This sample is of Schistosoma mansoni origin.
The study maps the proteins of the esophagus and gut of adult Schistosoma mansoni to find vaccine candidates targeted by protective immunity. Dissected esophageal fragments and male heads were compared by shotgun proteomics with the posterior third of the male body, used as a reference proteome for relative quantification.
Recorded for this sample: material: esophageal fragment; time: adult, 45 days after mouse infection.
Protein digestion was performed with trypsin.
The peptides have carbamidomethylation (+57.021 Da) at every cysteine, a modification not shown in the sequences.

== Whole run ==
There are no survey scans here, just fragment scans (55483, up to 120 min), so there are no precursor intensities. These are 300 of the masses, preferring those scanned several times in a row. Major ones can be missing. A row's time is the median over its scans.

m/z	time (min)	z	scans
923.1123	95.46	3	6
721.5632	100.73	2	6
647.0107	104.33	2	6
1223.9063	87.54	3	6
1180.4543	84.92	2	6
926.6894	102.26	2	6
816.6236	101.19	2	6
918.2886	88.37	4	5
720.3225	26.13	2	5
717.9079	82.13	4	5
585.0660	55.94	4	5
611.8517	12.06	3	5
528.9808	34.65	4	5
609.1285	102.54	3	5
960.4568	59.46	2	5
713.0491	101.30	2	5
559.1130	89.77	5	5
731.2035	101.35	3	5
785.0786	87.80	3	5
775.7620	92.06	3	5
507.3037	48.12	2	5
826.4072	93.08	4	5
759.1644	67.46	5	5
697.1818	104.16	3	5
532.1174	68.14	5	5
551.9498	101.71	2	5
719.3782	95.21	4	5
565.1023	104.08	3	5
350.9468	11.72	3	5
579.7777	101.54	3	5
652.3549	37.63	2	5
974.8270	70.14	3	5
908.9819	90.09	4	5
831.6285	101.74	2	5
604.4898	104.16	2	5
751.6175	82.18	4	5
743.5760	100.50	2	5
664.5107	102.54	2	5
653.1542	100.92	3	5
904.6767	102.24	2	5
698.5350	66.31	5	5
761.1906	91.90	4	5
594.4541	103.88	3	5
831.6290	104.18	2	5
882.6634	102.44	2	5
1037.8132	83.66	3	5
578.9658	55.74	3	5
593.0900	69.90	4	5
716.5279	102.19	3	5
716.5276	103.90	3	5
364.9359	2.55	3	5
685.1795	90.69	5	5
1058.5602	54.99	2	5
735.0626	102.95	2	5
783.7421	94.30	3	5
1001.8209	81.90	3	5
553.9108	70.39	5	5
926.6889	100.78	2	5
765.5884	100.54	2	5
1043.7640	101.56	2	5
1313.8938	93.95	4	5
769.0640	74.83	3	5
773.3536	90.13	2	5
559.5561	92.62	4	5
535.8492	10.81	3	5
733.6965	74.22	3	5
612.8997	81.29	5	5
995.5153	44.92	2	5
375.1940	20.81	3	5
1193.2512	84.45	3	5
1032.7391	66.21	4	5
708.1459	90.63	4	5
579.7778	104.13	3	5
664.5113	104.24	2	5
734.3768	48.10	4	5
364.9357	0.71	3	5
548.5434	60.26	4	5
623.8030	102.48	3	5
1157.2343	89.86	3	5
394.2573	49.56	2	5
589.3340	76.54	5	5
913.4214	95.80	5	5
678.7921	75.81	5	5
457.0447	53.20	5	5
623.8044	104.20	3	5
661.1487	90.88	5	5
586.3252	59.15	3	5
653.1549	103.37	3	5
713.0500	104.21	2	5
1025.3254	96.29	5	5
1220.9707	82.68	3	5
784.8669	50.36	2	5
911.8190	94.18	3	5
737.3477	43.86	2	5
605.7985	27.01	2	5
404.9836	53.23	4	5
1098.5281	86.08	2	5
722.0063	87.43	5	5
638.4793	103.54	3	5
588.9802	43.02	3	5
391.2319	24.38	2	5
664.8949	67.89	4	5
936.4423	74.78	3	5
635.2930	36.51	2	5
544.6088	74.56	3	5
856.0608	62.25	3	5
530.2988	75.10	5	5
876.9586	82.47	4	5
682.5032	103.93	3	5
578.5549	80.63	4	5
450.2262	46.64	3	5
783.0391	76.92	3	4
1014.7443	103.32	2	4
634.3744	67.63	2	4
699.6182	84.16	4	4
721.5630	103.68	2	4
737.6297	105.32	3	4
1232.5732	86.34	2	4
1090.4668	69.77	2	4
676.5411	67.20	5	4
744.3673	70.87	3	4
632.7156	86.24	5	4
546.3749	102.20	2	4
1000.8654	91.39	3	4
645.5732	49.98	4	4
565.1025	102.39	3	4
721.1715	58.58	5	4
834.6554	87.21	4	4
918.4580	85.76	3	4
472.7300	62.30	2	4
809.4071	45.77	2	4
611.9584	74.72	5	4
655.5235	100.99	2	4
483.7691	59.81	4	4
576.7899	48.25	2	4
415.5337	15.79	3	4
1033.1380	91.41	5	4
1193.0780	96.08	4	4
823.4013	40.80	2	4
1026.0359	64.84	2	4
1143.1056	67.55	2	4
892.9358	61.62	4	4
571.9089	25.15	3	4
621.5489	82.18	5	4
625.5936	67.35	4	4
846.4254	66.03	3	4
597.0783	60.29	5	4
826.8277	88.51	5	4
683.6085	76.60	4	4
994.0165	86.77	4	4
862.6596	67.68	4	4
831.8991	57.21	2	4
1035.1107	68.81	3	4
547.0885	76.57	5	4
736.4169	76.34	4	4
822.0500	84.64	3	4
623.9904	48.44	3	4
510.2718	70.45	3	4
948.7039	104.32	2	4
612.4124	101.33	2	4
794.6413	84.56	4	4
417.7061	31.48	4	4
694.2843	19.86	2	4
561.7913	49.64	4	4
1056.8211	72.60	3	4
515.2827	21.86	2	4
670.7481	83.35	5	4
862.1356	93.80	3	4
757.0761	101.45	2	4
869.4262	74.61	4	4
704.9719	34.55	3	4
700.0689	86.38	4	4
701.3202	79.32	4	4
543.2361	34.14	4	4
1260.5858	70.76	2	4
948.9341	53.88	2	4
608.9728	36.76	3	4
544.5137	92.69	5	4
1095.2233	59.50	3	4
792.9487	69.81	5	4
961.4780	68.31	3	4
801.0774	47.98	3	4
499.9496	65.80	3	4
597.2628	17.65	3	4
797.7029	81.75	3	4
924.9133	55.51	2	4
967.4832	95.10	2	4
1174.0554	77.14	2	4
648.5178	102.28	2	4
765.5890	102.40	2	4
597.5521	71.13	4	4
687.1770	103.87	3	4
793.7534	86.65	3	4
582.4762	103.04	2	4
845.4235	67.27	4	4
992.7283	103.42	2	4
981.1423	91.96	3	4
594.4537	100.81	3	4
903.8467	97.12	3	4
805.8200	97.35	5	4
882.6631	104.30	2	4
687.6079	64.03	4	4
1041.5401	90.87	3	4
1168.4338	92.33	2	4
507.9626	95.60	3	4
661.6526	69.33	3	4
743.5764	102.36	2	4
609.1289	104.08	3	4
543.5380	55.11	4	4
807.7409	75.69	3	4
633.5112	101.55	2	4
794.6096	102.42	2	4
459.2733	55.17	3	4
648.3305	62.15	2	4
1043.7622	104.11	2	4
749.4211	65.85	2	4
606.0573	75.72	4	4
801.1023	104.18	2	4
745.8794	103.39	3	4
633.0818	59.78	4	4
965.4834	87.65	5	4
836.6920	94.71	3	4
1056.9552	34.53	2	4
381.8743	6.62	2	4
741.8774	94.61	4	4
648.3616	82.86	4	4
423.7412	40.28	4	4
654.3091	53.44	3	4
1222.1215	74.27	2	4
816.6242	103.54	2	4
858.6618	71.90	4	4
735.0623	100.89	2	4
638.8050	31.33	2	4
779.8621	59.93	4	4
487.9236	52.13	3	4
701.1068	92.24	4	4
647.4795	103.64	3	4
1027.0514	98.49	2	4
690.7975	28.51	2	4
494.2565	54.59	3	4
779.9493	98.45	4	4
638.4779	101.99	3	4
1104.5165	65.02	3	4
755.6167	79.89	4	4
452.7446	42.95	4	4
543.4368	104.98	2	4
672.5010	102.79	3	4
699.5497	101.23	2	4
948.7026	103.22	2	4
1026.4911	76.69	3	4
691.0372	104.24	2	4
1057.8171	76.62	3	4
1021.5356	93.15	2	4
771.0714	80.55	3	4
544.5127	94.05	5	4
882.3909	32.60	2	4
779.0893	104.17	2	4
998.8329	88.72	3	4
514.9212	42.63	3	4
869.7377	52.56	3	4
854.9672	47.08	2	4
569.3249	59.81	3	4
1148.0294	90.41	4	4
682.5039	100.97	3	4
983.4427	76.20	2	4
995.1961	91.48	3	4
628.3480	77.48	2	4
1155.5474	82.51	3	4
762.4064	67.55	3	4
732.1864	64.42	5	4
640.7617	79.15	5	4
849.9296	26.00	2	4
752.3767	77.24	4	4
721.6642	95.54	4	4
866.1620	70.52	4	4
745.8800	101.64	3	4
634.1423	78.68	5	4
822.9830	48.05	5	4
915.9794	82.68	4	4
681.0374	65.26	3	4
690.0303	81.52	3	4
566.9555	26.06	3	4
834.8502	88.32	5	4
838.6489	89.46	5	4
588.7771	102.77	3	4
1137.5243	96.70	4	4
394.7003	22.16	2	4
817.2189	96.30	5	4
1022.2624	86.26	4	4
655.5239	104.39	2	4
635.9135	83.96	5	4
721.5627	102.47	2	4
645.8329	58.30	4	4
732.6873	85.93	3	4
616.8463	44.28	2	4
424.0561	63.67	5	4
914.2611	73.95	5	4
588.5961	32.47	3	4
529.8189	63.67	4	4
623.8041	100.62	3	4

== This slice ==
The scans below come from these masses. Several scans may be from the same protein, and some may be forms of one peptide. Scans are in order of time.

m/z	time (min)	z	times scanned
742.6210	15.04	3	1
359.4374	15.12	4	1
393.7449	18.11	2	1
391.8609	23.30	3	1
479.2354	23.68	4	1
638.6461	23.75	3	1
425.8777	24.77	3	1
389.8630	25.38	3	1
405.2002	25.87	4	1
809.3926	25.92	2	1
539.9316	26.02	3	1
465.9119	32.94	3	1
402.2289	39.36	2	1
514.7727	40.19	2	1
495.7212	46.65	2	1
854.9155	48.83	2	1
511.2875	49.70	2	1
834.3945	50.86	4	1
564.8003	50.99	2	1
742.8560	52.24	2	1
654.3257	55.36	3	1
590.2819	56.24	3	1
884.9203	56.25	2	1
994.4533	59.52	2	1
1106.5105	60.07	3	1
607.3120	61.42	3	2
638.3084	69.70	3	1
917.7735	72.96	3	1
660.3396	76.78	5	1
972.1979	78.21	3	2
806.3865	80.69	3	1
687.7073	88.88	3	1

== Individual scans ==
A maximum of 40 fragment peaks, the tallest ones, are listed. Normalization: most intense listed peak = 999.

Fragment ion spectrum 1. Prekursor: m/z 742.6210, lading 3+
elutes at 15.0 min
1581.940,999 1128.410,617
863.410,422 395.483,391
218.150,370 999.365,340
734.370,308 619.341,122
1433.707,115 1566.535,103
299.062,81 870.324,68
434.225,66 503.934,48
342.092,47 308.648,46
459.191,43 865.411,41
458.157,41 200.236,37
Peptide: unidentified

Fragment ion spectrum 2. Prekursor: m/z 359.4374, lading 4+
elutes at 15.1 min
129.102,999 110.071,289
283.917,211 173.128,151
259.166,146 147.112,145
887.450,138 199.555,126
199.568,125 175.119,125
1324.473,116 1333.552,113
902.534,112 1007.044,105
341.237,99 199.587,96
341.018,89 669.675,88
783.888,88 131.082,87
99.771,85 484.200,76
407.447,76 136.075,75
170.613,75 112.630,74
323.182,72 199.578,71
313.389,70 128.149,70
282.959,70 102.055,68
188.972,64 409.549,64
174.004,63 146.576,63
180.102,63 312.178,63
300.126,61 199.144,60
Peptide: no confident match

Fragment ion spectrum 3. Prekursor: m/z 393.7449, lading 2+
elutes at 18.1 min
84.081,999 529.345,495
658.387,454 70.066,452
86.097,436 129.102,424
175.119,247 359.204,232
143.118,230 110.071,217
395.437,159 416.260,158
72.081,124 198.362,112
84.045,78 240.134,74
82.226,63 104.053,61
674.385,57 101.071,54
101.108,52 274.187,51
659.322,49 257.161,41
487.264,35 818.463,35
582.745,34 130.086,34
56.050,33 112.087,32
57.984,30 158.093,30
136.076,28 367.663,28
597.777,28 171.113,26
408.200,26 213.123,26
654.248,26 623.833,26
Peptide: KELAAVR
Confidence in the match: almost certain, 99%
Source protein: Large ribosomal subunit protein uL6 (G4VG38)
Explained peaks: imm(V) at 72.08, imm(E-H2O) at 84.05, imm(K-NH3) at 84.08, imm(L/I) at 86.10, a1 at 101.11, imm(R-NH3) at 112.09, y1-NH3 at 158.09, y1 at 175.12, b4-NH3++ at 213.12, b2-H2O at 240.13, y2-NH3 at 257.16, y2 at 274.19, y4 at 416.26, y5 at 529.35, y6 at 658.39

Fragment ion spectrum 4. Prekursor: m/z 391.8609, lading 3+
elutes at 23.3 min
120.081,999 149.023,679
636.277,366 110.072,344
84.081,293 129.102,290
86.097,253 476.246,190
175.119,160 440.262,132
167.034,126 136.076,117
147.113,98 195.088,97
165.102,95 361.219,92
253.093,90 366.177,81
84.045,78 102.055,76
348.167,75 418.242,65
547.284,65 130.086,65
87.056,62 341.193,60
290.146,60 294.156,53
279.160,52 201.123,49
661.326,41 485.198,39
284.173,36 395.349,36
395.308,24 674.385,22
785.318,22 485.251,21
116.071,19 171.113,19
Peptide: HDLFNEKDR
Confidence in the match: almost certain, 99%
Source protein: riboflavin kinase (G4M0L1)
Explained peaks: imm(E-H2O) at 84.05, imm(K-NH3) at 84.08, imm(L/I) at 86.10, imm(N) at 87.06, imm(E) at 102.06, imm(H) at 110.07, imm(F) at 120.08, y1 at 175.12, b2 at 253.09, y2 at 290.15, b3-H2O at 348.17, b3 at 366.18, y3 at 418.24, y4 at 547.28, y5 at 661.33

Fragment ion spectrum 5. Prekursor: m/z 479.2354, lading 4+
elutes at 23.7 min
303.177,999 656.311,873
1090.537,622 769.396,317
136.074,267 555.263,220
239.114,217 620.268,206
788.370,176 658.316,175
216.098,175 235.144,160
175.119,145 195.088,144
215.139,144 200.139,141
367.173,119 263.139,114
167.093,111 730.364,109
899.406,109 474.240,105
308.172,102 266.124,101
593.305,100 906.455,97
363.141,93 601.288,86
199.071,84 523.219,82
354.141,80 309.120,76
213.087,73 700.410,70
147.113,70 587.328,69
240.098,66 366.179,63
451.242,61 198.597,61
Peptide: (+42.01)-STNITHQPSHITHDQR
Confidence in the match: highly likely, 90%
Source protein: Putative adenylsulfate kinase (G4VMD4)
Explained peaks: y1 at 175.12, b2-H2O at 213.09, internal-IT at 215.14, internal-TN at 216.10, internal-TH at 239.11, internal-HQ at 266.12, y2 at 303.18, internal-THD at 354.14, internal-THQ at 367.17, y4 at 555.26, y10-NH3++ at 601.29, y5 at 656.31, y6 at 769.40, y7 at 906.46, y9 at 1090.54

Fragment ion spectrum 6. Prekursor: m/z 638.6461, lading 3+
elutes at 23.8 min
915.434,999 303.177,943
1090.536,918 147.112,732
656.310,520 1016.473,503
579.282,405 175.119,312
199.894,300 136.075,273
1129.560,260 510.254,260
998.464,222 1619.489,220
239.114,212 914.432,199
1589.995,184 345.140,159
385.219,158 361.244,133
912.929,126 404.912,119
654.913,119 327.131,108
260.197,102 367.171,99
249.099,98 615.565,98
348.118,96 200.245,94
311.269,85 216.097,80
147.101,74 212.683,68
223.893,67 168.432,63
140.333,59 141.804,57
The same neutral mass as scan 5, in a different charge state and at about the same time. Shared peaks include scan 5's y1, y2, y5 and y9.
Peptide: (+42.01)-STNITHQPSHITHDQR
Confidence in the match: highly likely, 90%
Source protein: Putative adenylsulfate kinase (G4VMD4)
Explained peaks: y1 at 175.12, y2 at 303.18, b3-H2O at 327.13, b3 at 345.14, internal-THQ at 367.17, y5 at 656.31, y9 at 1090.54

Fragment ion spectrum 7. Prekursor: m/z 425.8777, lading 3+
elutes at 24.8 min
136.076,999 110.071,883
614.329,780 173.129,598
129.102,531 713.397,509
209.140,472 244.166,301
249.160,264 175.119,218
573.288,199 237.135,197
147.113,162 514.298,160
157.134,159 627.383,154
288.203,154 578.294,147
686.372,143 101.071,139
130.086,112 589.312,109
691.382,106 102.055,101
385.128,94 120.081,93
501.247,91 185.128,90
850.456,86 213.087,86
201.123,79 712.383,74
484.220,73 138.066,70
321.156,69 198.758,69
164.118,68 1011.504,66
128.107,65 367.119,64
Peptide: TVCSHIGNM(+15.99)IK
Confidence in the match: highly likely, 90%
Source protein: Large ribosomal subunit protein uL6 (G4VG38)
Explained peaks: imm(H) at 110.07, y1-H2O at 129.10, y1-NH3 at 130.09, y1 at 147.11, a2 at 173.13, b2 at 201.12, internal-CSH-H2O at 367.12, internal-CSH at 385.13, y5-CH4SO at 514.30, y5 at 578.29, y6-CH4SO at 627.38, y6 at 691.38, y9-CH4SO at 1011.50

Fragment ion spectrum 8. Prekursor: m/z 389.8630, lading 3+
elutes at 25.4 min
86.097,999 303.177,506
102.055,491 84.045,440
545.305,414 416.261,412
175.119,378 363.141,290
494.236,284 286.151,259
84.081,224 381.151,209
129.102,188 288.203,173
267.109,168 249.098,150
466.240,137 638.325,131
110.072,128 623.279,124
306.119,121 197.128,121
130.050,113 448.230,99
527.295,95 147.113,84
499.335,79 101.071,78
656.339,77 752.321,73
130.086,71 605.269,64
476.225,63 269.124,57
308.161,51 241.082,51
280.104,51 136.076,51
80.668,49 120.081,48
Peptide: EHGGLEEIQR
Confidence in the match: almost certain, 99%
Source protein: Putative wiskott-aldrich syndrome protein (A0A3Q0KIG0)
Explained peaks: imm(E-H2O) at 84.05, imm(L/I) at 86.10, imm(Q) at 101.07, a1 at 102.06, imm(H) at 110.07, y1 at 175.12, b2-H2O at 249.10, b2 at 267.11, y2-NH3 at 286.15, y2 at 303.18, b3-H2O at 306.12, b4-H2O at 363.14, b4 at 381.15, y3 at 416.26, a5 at 466.24, b5-H2O at 476.23, b5 at 494.24, y4-H2O at 527.30, y4 at 545.31, b6-H2O at 605.27, b6 at 623.28, y5-H2O at 656.34, b7 at 752.32

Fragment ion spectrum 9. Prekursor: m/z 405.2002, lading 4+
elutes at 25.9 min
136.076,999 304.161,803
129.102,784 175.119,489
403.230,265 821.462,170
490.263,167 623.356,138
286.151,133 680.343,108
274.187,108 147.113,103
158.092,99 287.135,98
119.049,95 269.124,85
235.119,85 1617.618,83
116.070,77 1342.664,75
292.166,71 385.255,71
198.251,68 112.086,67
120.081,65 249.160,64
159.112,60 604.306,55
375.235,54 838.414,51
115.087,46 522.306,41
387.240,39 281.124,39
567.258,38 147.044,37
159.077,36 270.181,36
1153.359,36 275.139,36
Peptide: YKLPHGCGTNSVER
Confidence in the match: highly likely, 90%
Source protein: Large ribosomal subunit protein eL14 (Q15ER7)
Explained peaks: imm(R-NH3) at 112.09, imm(Y) at 136.08, y1-NH3 at 158.09, internal-GT at 159.08, y1 at 175.12, internal-PH at 235.12, b2-NH3 at 275.14, y2-H2O at 286.15, y2-NH3 at 287.14, b2 at 292.17, y2 at 304.16, b3-H2O at 387.24, y3 at 403.23, y4 at 490.26, y5 at 604.31

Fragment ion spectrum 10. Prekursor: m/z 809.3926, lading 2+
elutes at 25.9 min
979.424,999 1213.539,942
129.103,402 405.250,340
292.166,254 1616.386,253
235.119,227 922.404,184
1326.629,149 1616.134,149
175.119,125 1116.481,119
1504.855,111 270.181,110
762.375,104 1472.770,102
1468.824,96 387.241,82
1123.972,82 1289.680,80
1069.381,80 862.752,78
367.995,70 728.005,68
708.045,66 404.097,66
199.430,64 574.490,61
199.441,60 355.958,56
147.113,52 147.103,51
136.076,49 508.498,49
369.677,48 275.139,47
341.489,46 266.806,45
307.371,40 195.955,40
Peptide: YKLPHGCGTNSVER
Confidence in the match: almost certain, 99%
Source protein: Large ribosomal subunit protein eL14 (Q15ER7)
Explained peaks: imm(Y) at 136.08, y1 at 175.12, internal-PH at 235.12, b2-NH3 at 275.14, b2 at 292.17, b3-H2O at 387.24, b3 at 405.25, y7 at 762.38, y8 at 922.40, y9 at 979.42, y10 at 1116.48, y11 at 1213.54, y12 at 1326.63

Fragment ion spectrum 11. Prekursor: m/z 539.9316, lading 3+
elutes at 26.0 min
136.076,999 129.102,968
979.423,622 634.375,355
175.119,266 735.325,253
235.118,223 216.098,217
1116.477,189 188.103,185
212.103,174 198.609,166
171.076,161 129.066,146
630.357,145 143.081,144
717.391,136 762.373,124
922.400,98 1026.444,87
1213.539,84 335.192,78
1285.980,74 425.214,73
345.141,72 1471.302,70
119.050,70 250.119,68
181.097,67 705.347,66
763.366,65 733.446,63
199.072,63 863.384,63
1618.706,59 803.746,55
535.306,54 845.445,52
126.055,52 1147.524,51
Same neutral mass as scan 10, at another charge and at about the same time. Recurring here: scan 10's y1, y7, y8, y9, y10 and y11.
Peptide: YKLPHGCGTNSVER
Confidence in the match: almost certain, 98%
Source protein: Large ribosomal subunit protein eL14 (Q15ER7)
Explained peaks: imm(Y) at 136.08, y1 at 175.12, y6 at 705.35, y7 at 762.37, y8 at 922.40, y9 at 979.42, y10 at 1116.48, y11 at 1213.54

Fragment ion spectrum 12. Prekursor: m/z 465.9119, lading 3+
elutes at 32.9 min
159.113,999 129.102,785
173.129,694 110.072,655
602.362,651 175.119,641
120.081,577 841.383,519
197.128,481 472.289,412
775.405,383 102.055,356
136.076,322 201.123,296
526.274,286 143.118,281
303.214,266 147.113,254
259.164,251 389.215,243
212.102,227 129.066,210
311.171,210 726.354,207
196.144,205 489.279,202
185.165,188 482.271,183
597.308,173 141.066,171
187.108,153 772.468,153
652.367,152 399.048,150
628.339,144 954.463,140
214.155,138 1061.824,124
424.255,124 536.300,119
Peptide: QLSIIDEAHNQK
Confidence in the match: almost certain, 99%
Source protein: PCI domain-containing protein (A0A3Q0KVL4)
Explained peaks: imm(E) at 102.06, imm(H) at 110.07, y1-H2O at 129.10, y1 at 147.11, a2 at 214.16, b3-H2O at 311.17, y3 at 389.22, b4-H2O at 424.26, y4 at 526.27, y5 at 597.31, b6-H2O at 652.37, y6 at 726.35, y7 at 841.38, y8 at 954.46

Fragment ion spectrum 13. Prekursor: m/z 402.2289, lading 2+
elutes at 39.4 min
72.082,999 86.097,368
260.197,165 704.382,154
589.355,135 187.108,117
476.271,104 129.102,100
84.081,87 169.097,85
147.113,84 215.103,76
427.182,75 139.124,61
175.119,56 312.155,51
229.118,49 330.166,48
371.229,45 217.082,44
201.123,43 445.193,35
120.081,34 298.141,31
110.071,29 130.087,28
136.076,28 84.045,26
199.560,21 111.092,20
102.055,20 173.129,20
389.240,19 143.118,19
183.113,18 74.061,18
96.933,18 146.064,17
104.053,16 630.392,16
Peptide: VDLSELK
Confidence in the match: highly likely, 95%
Source protein: Protein kinase domain-containing protein (A0A3Q0KMT4)
Explained peaks: imm(V) at 72.08, imm(E-H2O) at 84.05, imm(K-NH3) at 84.08, imm(L/I) at 86.10, imm(E) at 102.06, y1-H2O at 129.10, y1-NH3 at 130.09, y1 at 147.11, internal-LS-CO at 173.13, internal-LS-H2O at 183.11, a2 at 187.11, internal-LS at 201.12, b2 at 215.10, internal-SE at 217.08, internal-DL at 229.12, y2 at 260.20, internal-LSE-H2O at 312.16, internal-LSE at 330.17, y3-H2O at 371.23, y3 at 389.24, internal-DLSE at 445.19, y4 at 476.27, y5 at 589.36, y6 at 704.38

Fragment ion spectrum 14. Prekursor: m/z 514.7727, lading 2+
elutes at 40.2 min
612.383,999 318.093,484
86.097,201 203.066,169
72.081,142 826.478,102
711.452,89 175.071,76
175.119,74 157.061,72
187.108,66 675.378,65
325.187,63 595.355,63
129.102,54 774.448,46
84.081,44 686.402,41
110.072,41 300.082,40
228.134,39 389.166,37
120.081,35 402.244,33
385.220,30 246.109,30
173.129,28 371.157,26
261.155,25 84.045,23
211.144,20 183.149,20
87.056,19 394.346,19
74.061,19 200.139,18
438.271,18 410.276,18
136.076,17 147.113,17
Peptide: SDDVPLNIR
Confidence in the match: almost certain, 99%
Source protein: Putative adenylsulfate kinase (G4VMD4)
Explained peaks: imm(V) at 72.08, imm(L/I) at 86.10, imm(N) at 87.06, a2 at 175.07, y1 at 175.12, internal-PL-CO at 183.15, internal-LN-CO at 200.14, b2 at 203.07, internal-PL at 211.14, internal-LN at 228.13, b3-H2O at 300.08, b3 at 318.09, internal-PLN at 325.19, y3-NH3 at 385.22, y3 at 402.24, internal-PLNI at 438.27, y5-NH3 at 595.36, y5 at 612.38, y6 at 711.45, y7 at 826.48

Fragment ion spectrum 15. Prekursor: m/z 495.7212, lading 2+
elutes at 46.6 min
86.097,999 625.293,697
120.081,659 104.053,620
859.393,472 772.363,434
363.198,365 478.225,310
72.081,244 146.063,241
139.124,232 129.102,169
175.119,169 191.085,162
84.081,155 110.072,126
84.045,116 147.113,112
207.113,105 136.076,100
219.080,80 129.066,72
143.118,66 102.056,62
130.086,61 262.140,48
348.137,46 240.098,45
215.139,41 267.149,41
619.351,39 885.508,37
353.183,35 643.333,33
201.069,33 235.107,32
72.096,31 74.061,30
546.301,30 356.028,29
Peptide: MSFFDSTR
Confidence in the match: almost certain, 99%
Source protein: Putative adenylsulfate kinase (G4VMD4)
Explained peaks: imm(T) at 74.06, imm(M) at 104.05, imm(F) at 120.08, y1 at 175.12, a2 at 191.09, b2-H2O at 201.07, internal-SF-CO at 207.11, b2 at 219.08, internal-SF at 235.11, b3-H2O at 348.14, y3 at 363.20, y4 at 478.23, y5 at 625.29, y6 at 772.36, y7 at 859.39

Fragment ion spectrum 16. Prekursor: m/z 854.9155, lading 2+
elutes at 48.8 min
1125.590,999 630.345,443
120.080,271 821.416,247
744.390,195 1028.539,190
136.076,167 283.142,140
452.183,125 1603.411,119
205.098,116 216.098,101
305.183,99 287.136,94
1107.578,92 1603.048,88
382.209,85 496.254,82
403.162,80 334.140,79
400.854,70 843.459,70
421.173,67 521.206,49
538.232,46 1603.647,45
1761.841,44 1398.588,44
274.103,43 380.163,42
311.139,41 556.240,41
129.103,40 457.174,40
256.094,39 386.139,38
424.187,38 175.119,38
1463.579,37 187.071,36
Peptide: FGESYPGQVNPLDGTK
Confidence in the match: almost certain, 99%
Source protein: Endoplasmic reticulum-Golgi intermediate compartment protein 3 (A0A3Q0KET4)
Explained peaks: imm(F) at 120.08, y1-H2O at 129.10, imm(Y) at 136.08, internal-GE at 187.07, b2 at 205.10, internal-GES-H2O at 256.09, internal-GES at 274.10, internal-PGQ at 283.14, y3 at 305.18, b3 at 334.14, internal-PGQV at 382.21, b4-H2O at 403.16, b4 at 421.17, internal-PGQVN at 496.25, y6 at 630.35, y7 at 744.39, y8 at 843.46, y10 at 1028.54, y11-H2O at 1107.58, y11 at 1125.59

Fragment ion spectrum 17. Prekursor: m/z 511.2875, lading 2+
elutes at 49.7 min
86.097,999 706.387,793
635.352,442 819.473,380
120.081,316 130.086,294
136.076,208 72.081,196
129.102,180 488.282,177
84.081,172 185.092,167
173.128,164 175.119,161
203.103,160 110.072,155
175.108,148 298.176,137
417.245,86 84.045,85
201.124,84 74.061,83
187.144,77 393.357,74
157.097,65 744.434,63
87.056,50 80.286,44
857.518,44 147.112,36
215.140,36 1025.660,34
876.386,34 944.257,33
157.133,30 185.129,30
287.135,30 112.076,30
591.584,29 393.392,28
Peptide: TTLAFALER
Confidence in the match: almost certain, 99%
Source protein: Putative adenylsulfate kinase (G4VMD4)
Explained peaks: a1 at 74.06, imm(E-H2O) at 84.05, imm(L/I) at 86.10, imm(F) at 120.08, internal-LA-CO at 157.13, a2 at 175.11, y1 at 175.12, b2-H2O at 185.09, internal-LA at 185.13, internal-TL-CO at 187.14, b2 at 203.10, internal-TL at 215.14, y2-NH3 at 287.14, b3-H2O at 298.18, y3 at 417.25, y4 at 488.28, y5 at 635.35, y6 at 706.39, y7 at 819.47

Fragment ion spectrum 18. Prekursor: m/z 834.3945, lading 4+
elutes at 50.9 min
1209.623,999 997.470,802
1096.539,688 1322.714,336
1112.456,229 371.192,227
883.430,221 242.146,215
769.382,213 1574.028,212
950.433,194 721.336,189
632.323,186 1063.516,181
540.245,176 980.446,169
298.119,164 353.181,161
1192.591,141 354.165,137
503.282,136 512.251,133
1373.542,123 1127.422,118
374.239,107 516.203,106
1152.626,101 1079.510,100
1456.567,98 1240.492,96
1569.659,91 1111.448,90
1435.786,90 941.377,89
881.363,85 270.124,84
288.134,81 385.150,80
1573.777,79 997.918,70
Peptide: QLEWSETTDDADHDQQLILVNNHEENIK
Confidence in the match: highly likely, 90%
Source protein: Eukaryotic translation initiation factor 3 subunit K (G4LUZ0)
Explained peaks: b2 at 242.15, b3-H2O at 353.18, b3-NH3 at 354.17, b3 at 371.19, y3 at 374.24, y4 at 503.28, b4-NH3 at 540.25, y5 at 632.32, y6 at 769.38, y7 at 883.43, b16-H2O++ at 941.38, y8-NH3 at 980.45, y8 at 997.47, b17-H2O++ at 997.92, y9-NH3 at 1079.51, y9 at 1096.54, y10-NH3 at 1192.59, y10 at 1209.62, y11 at 1322.71, b12-H2O at 1373.54, y12 at 1435.79

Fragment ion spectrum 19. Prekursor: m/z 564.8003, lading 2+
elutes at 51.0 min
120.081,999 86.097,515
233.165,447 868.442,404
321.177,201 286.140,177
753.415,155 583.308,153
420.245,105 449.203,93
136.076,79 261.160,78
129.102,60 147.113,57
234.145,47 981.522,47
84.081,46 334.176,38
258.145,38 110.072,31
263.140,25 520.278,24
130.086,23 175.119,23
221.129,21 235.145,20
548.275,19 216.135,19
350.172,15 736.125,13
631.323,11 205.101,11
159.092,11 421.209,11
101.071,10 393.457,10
Peptide: FLDGIYVSSK
Confidence in the match: almost certain, 99%
Source protein: Large ribosomal subunit protein uL6 (G4VG38)
Explained peaks: imm(K-NH3) at 84.08, imm(L/I) at 86.10, imm(F) at 120.08, y1-H2O at 129.10, y1-NH3 at 130.09, imm(Y) at 136.08, y1 at 147.11, y2-H2O at 216.14, a2 at 233.17, y2 at 234.15, internal-YV-CO at 235.15, b2 at 261.16, internal-YV at 263.14, internal-LDG at 286.14, y3 at 321.18, internal-GIY at 334.18, internal-YVS at 350.17, y4 at 420.25, internal-DGIY at 449.20, y5 at 583.31, y7 at 753.42, y8 at 868.44, y9 at 981.52

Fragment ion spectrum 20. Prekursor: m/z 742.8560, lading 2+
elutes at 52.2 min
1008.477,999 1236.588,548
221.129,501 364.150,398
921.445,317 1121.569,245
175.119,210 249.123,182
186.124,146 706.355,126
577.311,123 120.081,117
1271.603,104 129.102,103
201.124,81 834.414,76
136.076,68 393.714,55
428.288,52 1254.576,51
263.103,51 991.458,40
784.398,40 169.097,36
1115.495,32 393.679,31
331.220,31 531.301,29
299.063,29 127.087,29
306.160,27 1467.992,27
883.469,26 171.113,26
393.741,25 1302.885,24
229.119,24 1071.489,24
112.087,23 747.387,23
Peptide: TFDISSQESAIMR
Confidence in the match: almost certain, 99%
Source protein: Putative wiskott-aldrich syndrome protein (A0A3Q0KIG0)
Explained peaks: imm(R-NH3) at 112.09, imm(F) at 120.08, y1 at 175.12, internal-IS at 201.12, a2 at 221.13, internal-DI at 229.12, b2 at 249.12, internal-FD at 263.10, y2 at 306.16, b3 at 364.15, y5 at 577.31, y6 at 706.36, y7 at 834.41, y8 at 921.45, y9-NH3 at 991.46, y9 at 1008.48, y10 at 1121.57, y11 at 1236.59

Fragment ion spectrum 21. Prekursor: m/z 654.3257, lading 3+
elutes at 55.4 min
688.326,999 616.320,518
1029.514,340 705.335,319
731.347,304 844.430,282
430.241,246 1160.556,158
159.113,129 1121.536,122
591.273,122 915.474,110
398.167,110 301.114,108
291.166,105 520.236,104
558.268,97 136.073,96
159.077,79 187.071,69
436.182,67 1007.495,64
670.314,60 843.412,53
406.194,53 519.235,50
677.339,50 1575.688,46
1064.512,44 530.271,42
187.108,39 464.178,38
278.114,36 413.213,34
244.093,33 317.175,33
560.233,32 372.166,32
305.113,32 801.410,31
Peptide: SVYAHFPINMIPANDGSK
Confidence in the match: almost certain, 99%
Source protein: Large ribosomal subunit protein uL6 (G4VG38)
Explained peaks: a2 at 159.11, b2 at 187.11, y3 at 291.17, internal-YAH at 372.17, internal-PAND at 398.17, y4 at 406.19, internal-YAHF at 519.24, y5 at 520.24, a5 at 530.27, b5 at 558.27, y6 at 591.27, y7-H2O at 670.31, b12-NH3++ at 677.34, y7 at 688.33, b6 at 705.34, y8 at 801.41, b8 at 915.47, b9 at 1029.51, b10 at 1160.56
Probable second peptide in the scan: DAGGYIDWPTGR (2+), giving b2 at 187.07, b3 at 244.09, b4 at 301.11, y4 at 430.24, b5 at 464.18, y5 at 616.32, y6 at 731.35, y7 at 844.43, y8 at 1007.50, y9 at 1064.51, y10 at 1121.54

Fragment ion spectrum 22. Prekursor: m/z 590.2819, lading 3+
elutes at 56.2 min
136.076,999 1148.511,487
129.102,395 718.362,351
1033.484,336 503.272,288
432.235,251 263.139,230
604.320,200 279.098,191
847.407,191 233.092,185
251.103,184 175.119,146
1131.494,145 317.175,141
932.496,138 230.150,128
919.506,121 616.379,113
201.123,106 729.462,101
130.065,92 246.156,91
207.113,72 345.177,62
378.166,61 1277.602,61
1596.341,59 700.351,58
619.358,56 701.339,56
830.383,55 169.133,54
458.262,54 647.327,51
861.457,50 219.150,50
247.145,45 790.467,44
Peptide: YDITKDWENTAWAR
Confidence in the match: almost certain, 99%
Source protein: Large ribosomal subunit protein eL14 (Q15ER7)
Explained peaks: imm(Y) at 136.08, y1 at 175.12, internal-TK at 230.15, y2 at 246.16, a2 at 251.10, b2 at 279.10, internal-TKD at 345.18, y3 at 432.24, internal-DITK at 458.26, y4 at 503.27, y5 at 604.32, y6-H2O at 700.35, y6-NH3 at 701.34, y6 at 718.36, y7-NH3 at 830.38, y7 at 847.41, y8 at 1033.48, y9-NH3 at 1131.49, y9 at 1148.51

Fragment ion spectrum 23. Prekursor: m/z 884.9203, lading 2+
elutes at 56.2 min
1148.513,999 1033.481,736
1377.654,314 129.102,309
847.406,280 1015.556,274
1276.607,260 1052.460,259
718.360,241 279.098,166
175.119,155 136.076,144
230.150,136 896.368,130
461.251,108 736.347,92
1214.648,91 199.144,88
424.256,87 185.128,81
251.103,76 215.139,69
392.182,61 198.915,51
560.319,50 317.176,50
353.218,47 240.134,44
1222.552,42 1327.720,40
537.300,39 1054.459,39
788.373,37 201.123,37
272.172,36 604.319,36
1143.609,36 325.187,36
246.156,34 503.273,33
Same neutral mass as scan 22, in a different charge state and at about the same time. Shared peaks include scan 22's y1, y2, y4, y5, y6, y7, y8 and y9.
Peptide: YDITKDWENTAWAR
Confidence in the match: almost certain, 99%
Source protein: Large ribosomal subunit protein eL14 (Q15ER7)
Explained peaks: imm(Y) at 136.08, y1 at 175.12, internal-IT at 215.14, internal-TK at 230.15, y2 at 246.16, a2 at 251.10, b2 at 279.10, b3 at 392.18, y4 at 503.27, y5 at 604.32, y6 at 718.36, b6 at 736.35, y7 at 847.41, y8 at 1033.48, y9 at 1148.51, y10 at 1276.61, y11 at 1377.65
Probable second peptide in the scan: LAASVLAQPSATVVWQK (2+), giving b2 at 185.13, y3 at 461.25, y4 at 560.32, y9 at 1015.56, y10 at 1143.61, y11 at 1214.65

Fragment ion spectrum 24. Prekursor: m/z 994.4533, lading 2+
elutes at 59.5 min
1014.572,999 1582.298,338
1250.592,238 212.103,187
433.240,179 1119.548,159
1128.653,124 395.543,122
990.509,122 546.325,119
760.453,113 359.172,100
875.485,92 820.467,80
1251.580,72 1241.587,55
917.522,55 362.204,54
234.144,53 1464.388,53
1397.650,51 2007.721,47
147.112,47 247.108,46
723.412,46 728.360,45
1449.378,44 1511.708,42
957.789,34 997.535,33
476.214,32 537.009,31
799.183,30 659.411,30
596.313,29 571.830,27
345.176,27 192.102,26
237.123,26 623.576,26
Peptide: YTDPNFMEDDTLLAQSK
Confidence in the match: almost certain, 99%
Source protein: Putative dynactin subunit 3 (Dynactin light chain p24) (A0A3Q0KML8)
Explained peaks: y1 at 147.11, y2 at 234.14, a2 at 237.12, b2-H2O at 247.11, y3-NH3 at 345.18, internal-PNF at 359.17, y3 at 362.20, y4 at 433.24, y5 at 546.33, y6 at 659.41, y7 at 760.45, y8 at 875.49, y9 at 990.51, y10 at 1119.55, y11 at 1250.59, y12 at 1397.65, y13 at 1511.71
Probable second peptide in the scan: SLSSGLSGGLLPPPPPPAVSR (2+), giving y7 at 723.41, y8 at 820.47, y9 at 917.52, y10 at 1014.57

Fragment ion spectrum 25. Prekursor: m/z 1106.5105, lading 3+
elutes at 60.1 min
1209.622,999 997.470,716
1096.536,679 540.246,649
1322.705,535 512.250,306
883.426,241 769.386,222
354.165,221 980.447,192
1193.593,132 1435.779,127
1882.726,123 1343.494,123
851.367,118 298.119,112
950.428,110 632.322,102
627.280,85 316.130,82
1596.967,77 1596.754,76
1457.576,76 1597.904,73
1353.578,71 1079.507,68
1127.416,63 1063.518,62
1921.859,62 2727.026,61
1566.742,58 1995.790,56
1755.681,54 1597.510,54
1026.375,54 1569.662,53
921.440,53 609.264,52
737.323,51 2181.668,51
Relative to scan 18, this peptide measures about 17.04 Da lighter. Shared peaks include that scan's y5, y6, y7, y8, y9, y10, y11 and y12.
Peptide: (-17.03)-QLEWSETTDDADHDQQLILVNNHEENIK
Confidence in the match: highly likely, 90%
Source protein: Eukaryotic translation initiation factor 3 subunit K (G4LUZ0)
Explained peaks: internal-EW-H2O at 298.12, internal-EW at 316.13, b3 at 354.17, a4 at 512.25, b4 at 540.25, b5-H2O at 609.26, b5 at 627.28, y5 at 632.32, y6 at 769.39, y7 at 883.43, y8-NH3 at 980.45, y8 at 997.47, y9-NH3 at 1079.51, y9 at 1096.54, y10 at 1209.62, y11 at 1322.71, y12 at 1435.78, b16 at 1882.73, b17 at 1995.79

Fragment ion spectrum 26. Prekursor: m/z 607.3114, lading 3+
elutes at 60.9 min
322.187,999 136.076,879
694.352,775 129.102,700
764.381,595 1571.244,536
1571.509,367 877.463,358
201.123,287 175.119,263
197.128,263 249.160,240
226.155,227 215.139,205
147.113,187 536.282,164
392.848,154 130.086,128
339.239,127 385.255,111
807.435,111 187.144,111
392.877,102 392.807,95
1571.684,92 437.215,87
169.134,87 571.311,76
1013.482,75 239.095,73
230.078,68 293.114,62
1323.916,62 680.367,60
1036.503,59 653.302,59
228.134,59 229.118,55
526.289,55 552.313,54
Peptide: LTENINVNDLSAVDFR
Confidence in the match: almost certain, 99%
Source protein: Doublecortin domain-containing protein (A0A3Q0KS32)
Explained peaks: y1 at 175.12, a2 at 187.14, b2-H2O at 197.13, b2 at 215.14, y2 at 322.19, y3 at 437.22, y4 at 536.28, b5 at 571.31, y6 at 694.35, y7 at 807.44, b9 at 1013.48, y9 at 1036.50

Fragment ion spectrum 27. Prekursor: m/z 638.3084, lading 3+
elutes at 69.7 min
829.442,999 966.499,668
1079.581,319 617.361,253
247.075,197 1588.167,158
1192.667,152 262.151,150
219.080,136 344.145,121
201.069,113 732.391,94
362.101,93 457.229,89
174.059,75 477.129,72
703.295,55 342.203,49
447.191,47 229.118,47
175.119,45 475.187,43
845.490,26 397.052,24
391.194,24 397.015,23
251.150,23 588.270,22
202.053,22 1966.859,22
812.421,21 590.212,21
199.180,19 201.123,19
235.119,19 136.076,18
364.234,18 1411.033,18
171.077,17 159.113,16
Peptide: MDMDDILIHPDLLESR
Confidence in the match: almost certain, 99%
Source protein: PCI domain-containing protein (A0A3Q0KVL4)
Explained peaks: y1 at 175.12, internal-DI-CO at 201.12, a2 at 219.08, internal-DI at 229.12, internal-HP at 235.12, b2 at 247.08, internal-IH at 251.15, y2 at 262.15, internal-DIL at 342.20, internal-DDI at 344.15, internal-DMD at 362.10, internal-LIH at 364.23, y3 at 391.19, internal-DDIL at 457.23, internal-MDDI at 475.19, internal-DMDD at 477.13, y5 at 617.36, y6 at 732.39, y7-NH3 at 812.42, y7 at 829.44, y8 at 966.50, y9 at 1079.58, y10 at 1192.67

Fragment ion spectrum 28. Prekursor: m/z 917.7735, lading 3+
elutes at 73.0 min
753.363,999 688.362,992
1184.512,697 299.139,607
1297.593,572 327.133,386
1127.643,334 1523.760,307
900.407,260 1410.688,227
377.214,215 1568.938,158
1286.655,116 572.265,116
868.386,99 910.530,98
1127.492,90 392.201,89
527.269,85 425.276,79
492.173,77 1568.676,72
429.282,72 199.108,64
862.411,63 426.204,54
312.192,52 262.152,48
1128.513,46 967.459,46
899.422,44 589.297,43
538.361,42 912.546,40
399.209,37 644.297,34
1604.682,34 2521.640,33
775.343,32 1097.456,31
Peptide: YYVFDNDPTILILGCVDPEQHSR
Confidence in the match: almost certain, 99%
Source protein: Doublecortin domain-containing protein (A0A3Q0KS32)
Explained peaks: internal-PT at 199.11, y2 at 262.15, a2 at 299.14, internal-PTI at 312.19, b2 at 327.13, y3 at 399.21, internal-PTIL at 425.28, b3 at 426.20, internal-FDND at 492.17, y4 at 527.27, internal-PTILI at 538.36, y6 at 753.36, y7 at 868.39, y8 at 967.46, b9-H2O at 1097.46, y9 at 1127.49, y10 at 1184.51, y11 at 1297.59, y12 at 1410.69, y13 at 1523.76

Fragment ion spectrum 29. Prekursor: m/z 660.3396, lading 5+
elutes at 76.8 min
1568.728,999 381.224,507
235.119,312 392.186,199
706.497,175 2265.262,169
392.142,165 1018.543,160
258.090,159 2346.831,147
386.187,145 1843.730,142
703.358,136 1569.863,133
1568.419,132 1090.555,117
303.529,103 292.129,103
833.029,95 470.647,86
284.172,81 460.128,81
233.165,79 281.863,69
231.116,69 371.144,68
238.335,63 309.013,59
Peptide: unknown

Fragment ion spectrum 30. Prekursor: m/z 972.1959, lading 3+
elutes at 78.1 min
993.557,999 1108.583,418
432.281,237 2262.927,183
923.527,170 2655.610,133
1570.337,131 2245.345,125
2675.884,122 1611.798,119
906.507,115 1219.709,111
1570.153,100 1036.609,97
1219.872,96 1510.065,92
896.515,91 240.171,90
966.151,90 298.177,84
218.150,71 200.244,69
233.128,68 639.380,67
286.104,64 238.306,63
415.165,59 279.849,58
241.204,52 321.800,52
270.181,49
Peptide: IGVLQANNLIGPISSDTLDPYSTITLAK
Confidence in the match: highly likely, 90%
Source protein: Synaptotagmin, putative (A0A3Q0KHB1)
Explained peaks: y2 at 218.15, b3 at 270.18, internal-PIS at 298.18, y4 at 432.28, y8 at 896.52, b9-NH3 at 906.51, b9 at 923.53, y9 at 993.56, b10 at 1036.61, y10 at 1108.58, y15 at 1611.80

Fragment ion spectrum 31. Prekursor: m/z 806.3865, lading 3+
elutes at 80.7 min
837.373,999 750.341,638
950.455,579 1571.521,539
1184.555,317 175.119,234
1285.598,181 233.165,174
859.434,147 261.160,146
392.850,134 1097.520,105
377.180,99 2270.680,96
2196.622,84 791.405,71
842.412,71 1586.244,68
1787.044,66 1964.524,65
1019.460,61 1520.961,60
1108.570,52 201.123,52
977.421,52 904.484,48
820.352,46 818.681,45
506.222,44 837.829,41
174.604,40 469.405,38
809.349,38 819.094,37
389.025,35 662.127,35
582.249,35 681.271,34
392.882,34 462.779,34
Peptide: LFADANNICLTSFISPFESDR
Confidence in the match: almost certain, 99%
Source protein: Putative adenylsulfate kinase (G4VMD4)
Explained peaks: y1 at 175.12, internal-IS at 201.12, a2 at 233.17, b2 at 261.16, y3 at 377.18, y4 at 506.22, y6 at 750.34, y7-NH3 at 820.35, y7 at 837.37, b8-NH3 at 842.41, b8 at 859.43, y8 at 950.46, b9 at 1019.46, y9 at 1097.52, y10 at 1184.56, y11 at 1285.60

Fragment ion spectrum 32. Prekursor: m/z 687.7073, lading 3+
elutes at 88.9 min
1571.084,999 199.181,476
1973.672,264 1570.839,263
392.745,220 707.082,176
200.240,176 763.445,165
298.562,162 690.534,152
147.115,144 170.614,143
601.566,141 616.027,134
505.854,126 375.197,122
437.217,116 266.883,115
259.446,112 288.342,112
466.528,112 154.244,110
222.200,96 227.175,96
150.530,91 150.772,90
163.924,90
Peptide: unknown

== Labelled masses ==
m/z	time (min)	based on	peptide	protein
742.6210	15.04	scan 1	unknown	-
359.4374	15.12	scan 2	unknown	-
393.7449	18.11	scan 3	KELAAVR	Large ribosomal subunit protein uL6 (G4VG38)
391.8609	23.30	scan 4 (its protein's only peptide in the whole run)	HDLFNEKDR	riboflavin kinase (G4M0L1) (rests on one peptide)
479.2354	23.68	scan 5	(+42.01)-STNITHQPSHITHDQR	Putative adenylsulfate kinase (G4VMD4)
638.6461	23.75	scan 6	(+42.01)-STNITHQPSHITHDQR	Putative adenylsulfate kinase (G4VMD4)
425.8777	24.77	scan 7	TVCSHIGNM(+15.99)IK	Large ribosomal subunit protein uL6 (G4VG38)
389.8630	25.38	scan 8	EHGGLEEIQR	Putative wiskott-aldrich syndrome protein (A0A3Q0KIG0)
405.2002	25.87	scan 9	YKLPHGCGTNSVER	Large ribosomal subunit protein eL14 (Q15ER7)
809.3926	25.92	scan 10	YKLPHGCGTNSVER	Large ribosomal subunit protein eL14 (Q15ER7)
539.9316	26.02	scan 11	YKLPHGCGTNSVER	Large ribosomal subunit protein eL14 (Q15ER7)
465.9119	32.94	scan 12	QLSIIDEAHNQK	PCI domain-containing protein (A0A3Q0KVL4)
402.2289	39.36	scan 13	VDLSELK	Protein kinase domain-containing protein (A0A3Q0KMT4)
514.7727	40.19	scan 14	SDDVPLNIR	Putative adenylsulfate kinase (G4VMD4)
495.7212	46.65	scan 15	MSFFDSTR	Putative adenylsulfate kinase (G4VMD4)
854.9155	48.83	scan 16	FGESYPGQVNPLDGTK	Endoplasmic reticulum-Golgi intermediate compartment protein 3 (A0A3Q0KET4)
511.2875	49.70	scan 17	TTLAFALER	Putative adenylsulfate kinase (G4VMD4)
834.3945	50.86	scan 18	QLEWSETTDDADHDQQLILVNNHEENIK	Eukaryotic translation initiation factor 3 subunit K (G4LUZ0)
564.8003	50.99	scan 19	FLDGIYVSSK	Large ribosomal subunit protein uL6 (G4VG38)
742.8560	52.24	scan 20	TFDISSQESAIMR	Putative wiskott-aldrich syndrome protein (A0A3Q0KIG0)
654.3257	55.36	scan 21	SVYAHFPINMIPANDGSK	Large ribosomal subunit protein uL6 (G4VG38)
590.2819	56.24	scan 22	YDITKDWENTAWAR	Large ribosomal subunit protein eL14 (Q15ER7)
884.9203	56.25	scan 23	YDITKDWENTAWAR	Large ribosomal subunit protein eL14 (Q15ER7)
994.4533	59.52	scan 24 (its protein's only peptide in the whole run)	YTDPNFMEDDTLLAQSK	Putative dynactin subunit 3 (Dynactin light chain p24) (A0A3Q0KML8) (rests on one peptide)
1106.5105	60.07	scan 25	(-17.03)-QLEWSETTDDADHDQQLILVNNHEENIK	Eukaryotic translation initiation factor 3 subunit K (G4LUZ0)
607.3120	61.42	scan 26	LTENINVNDLSAVDFR	Doublecortin domain-containing protein (A0A3Q0KS32)
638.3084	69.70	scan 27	MDMDDILIHPDLLESR	PCI domain-containing protein (A0A3Q0KVL4)
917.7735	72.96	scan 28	YYVFDNDPTILILGCVDPEQHSR	Doublecortin domain-containing protein (A0A3Q0KS32)
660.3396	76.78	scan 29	unknown	-
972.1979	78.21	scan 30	IGVLQANNLIGPISSDTLDPYSTITLAK	Synaptotagmin, putative (A0A3Q0KHB1)
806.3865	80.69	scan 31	LFADANNICLTSFISPFESDR	Putative adenylsulfate kinase (G4VMD4)
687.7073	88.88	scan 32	unknown	-

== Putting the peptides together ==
- Scans 3, 7, 19 and 21: 4 peptides of Large ribosomal subunit protein uL6 (G4VG38). These scans cover residues 62-79, 91-108 and 171-180 of its 186 residues.
- Scans 5, 6, 14, 15, 17 and 31: 5 peptides of Putative adenylsulfate kinase (G4VMD4). These scans cover residues 2-17, 41-49, 94-114, 447-455 and 560-567 of its 613 residues.
- Scans 8 and 20: 2 peptides of Putative wiskott-aldrich syndrome protein (A0A3Q0KIG0). These scans cover residues 223-235 and 262-271 of its 485 residues.
- Scans 9, 10, 11, 22 and 23: 2 peptides of Large ribosomal subunit protein eL14 (Q15ER7). These scans cover residues 63-76 and 81-94 of its 146 residues.
- Scans 12 and 27: 2 peptides of PCI domain-containing protein (A0A3Q0KVL4). These scans cover residues 92-103 and 228-243 of its 281 residues.
- Scans 26 and 28: 2 peptides of Doublecortin domain-containing protein (A0A3Q0KS32). These scans cover residues 92-114 and 323-338 of its 409 residues.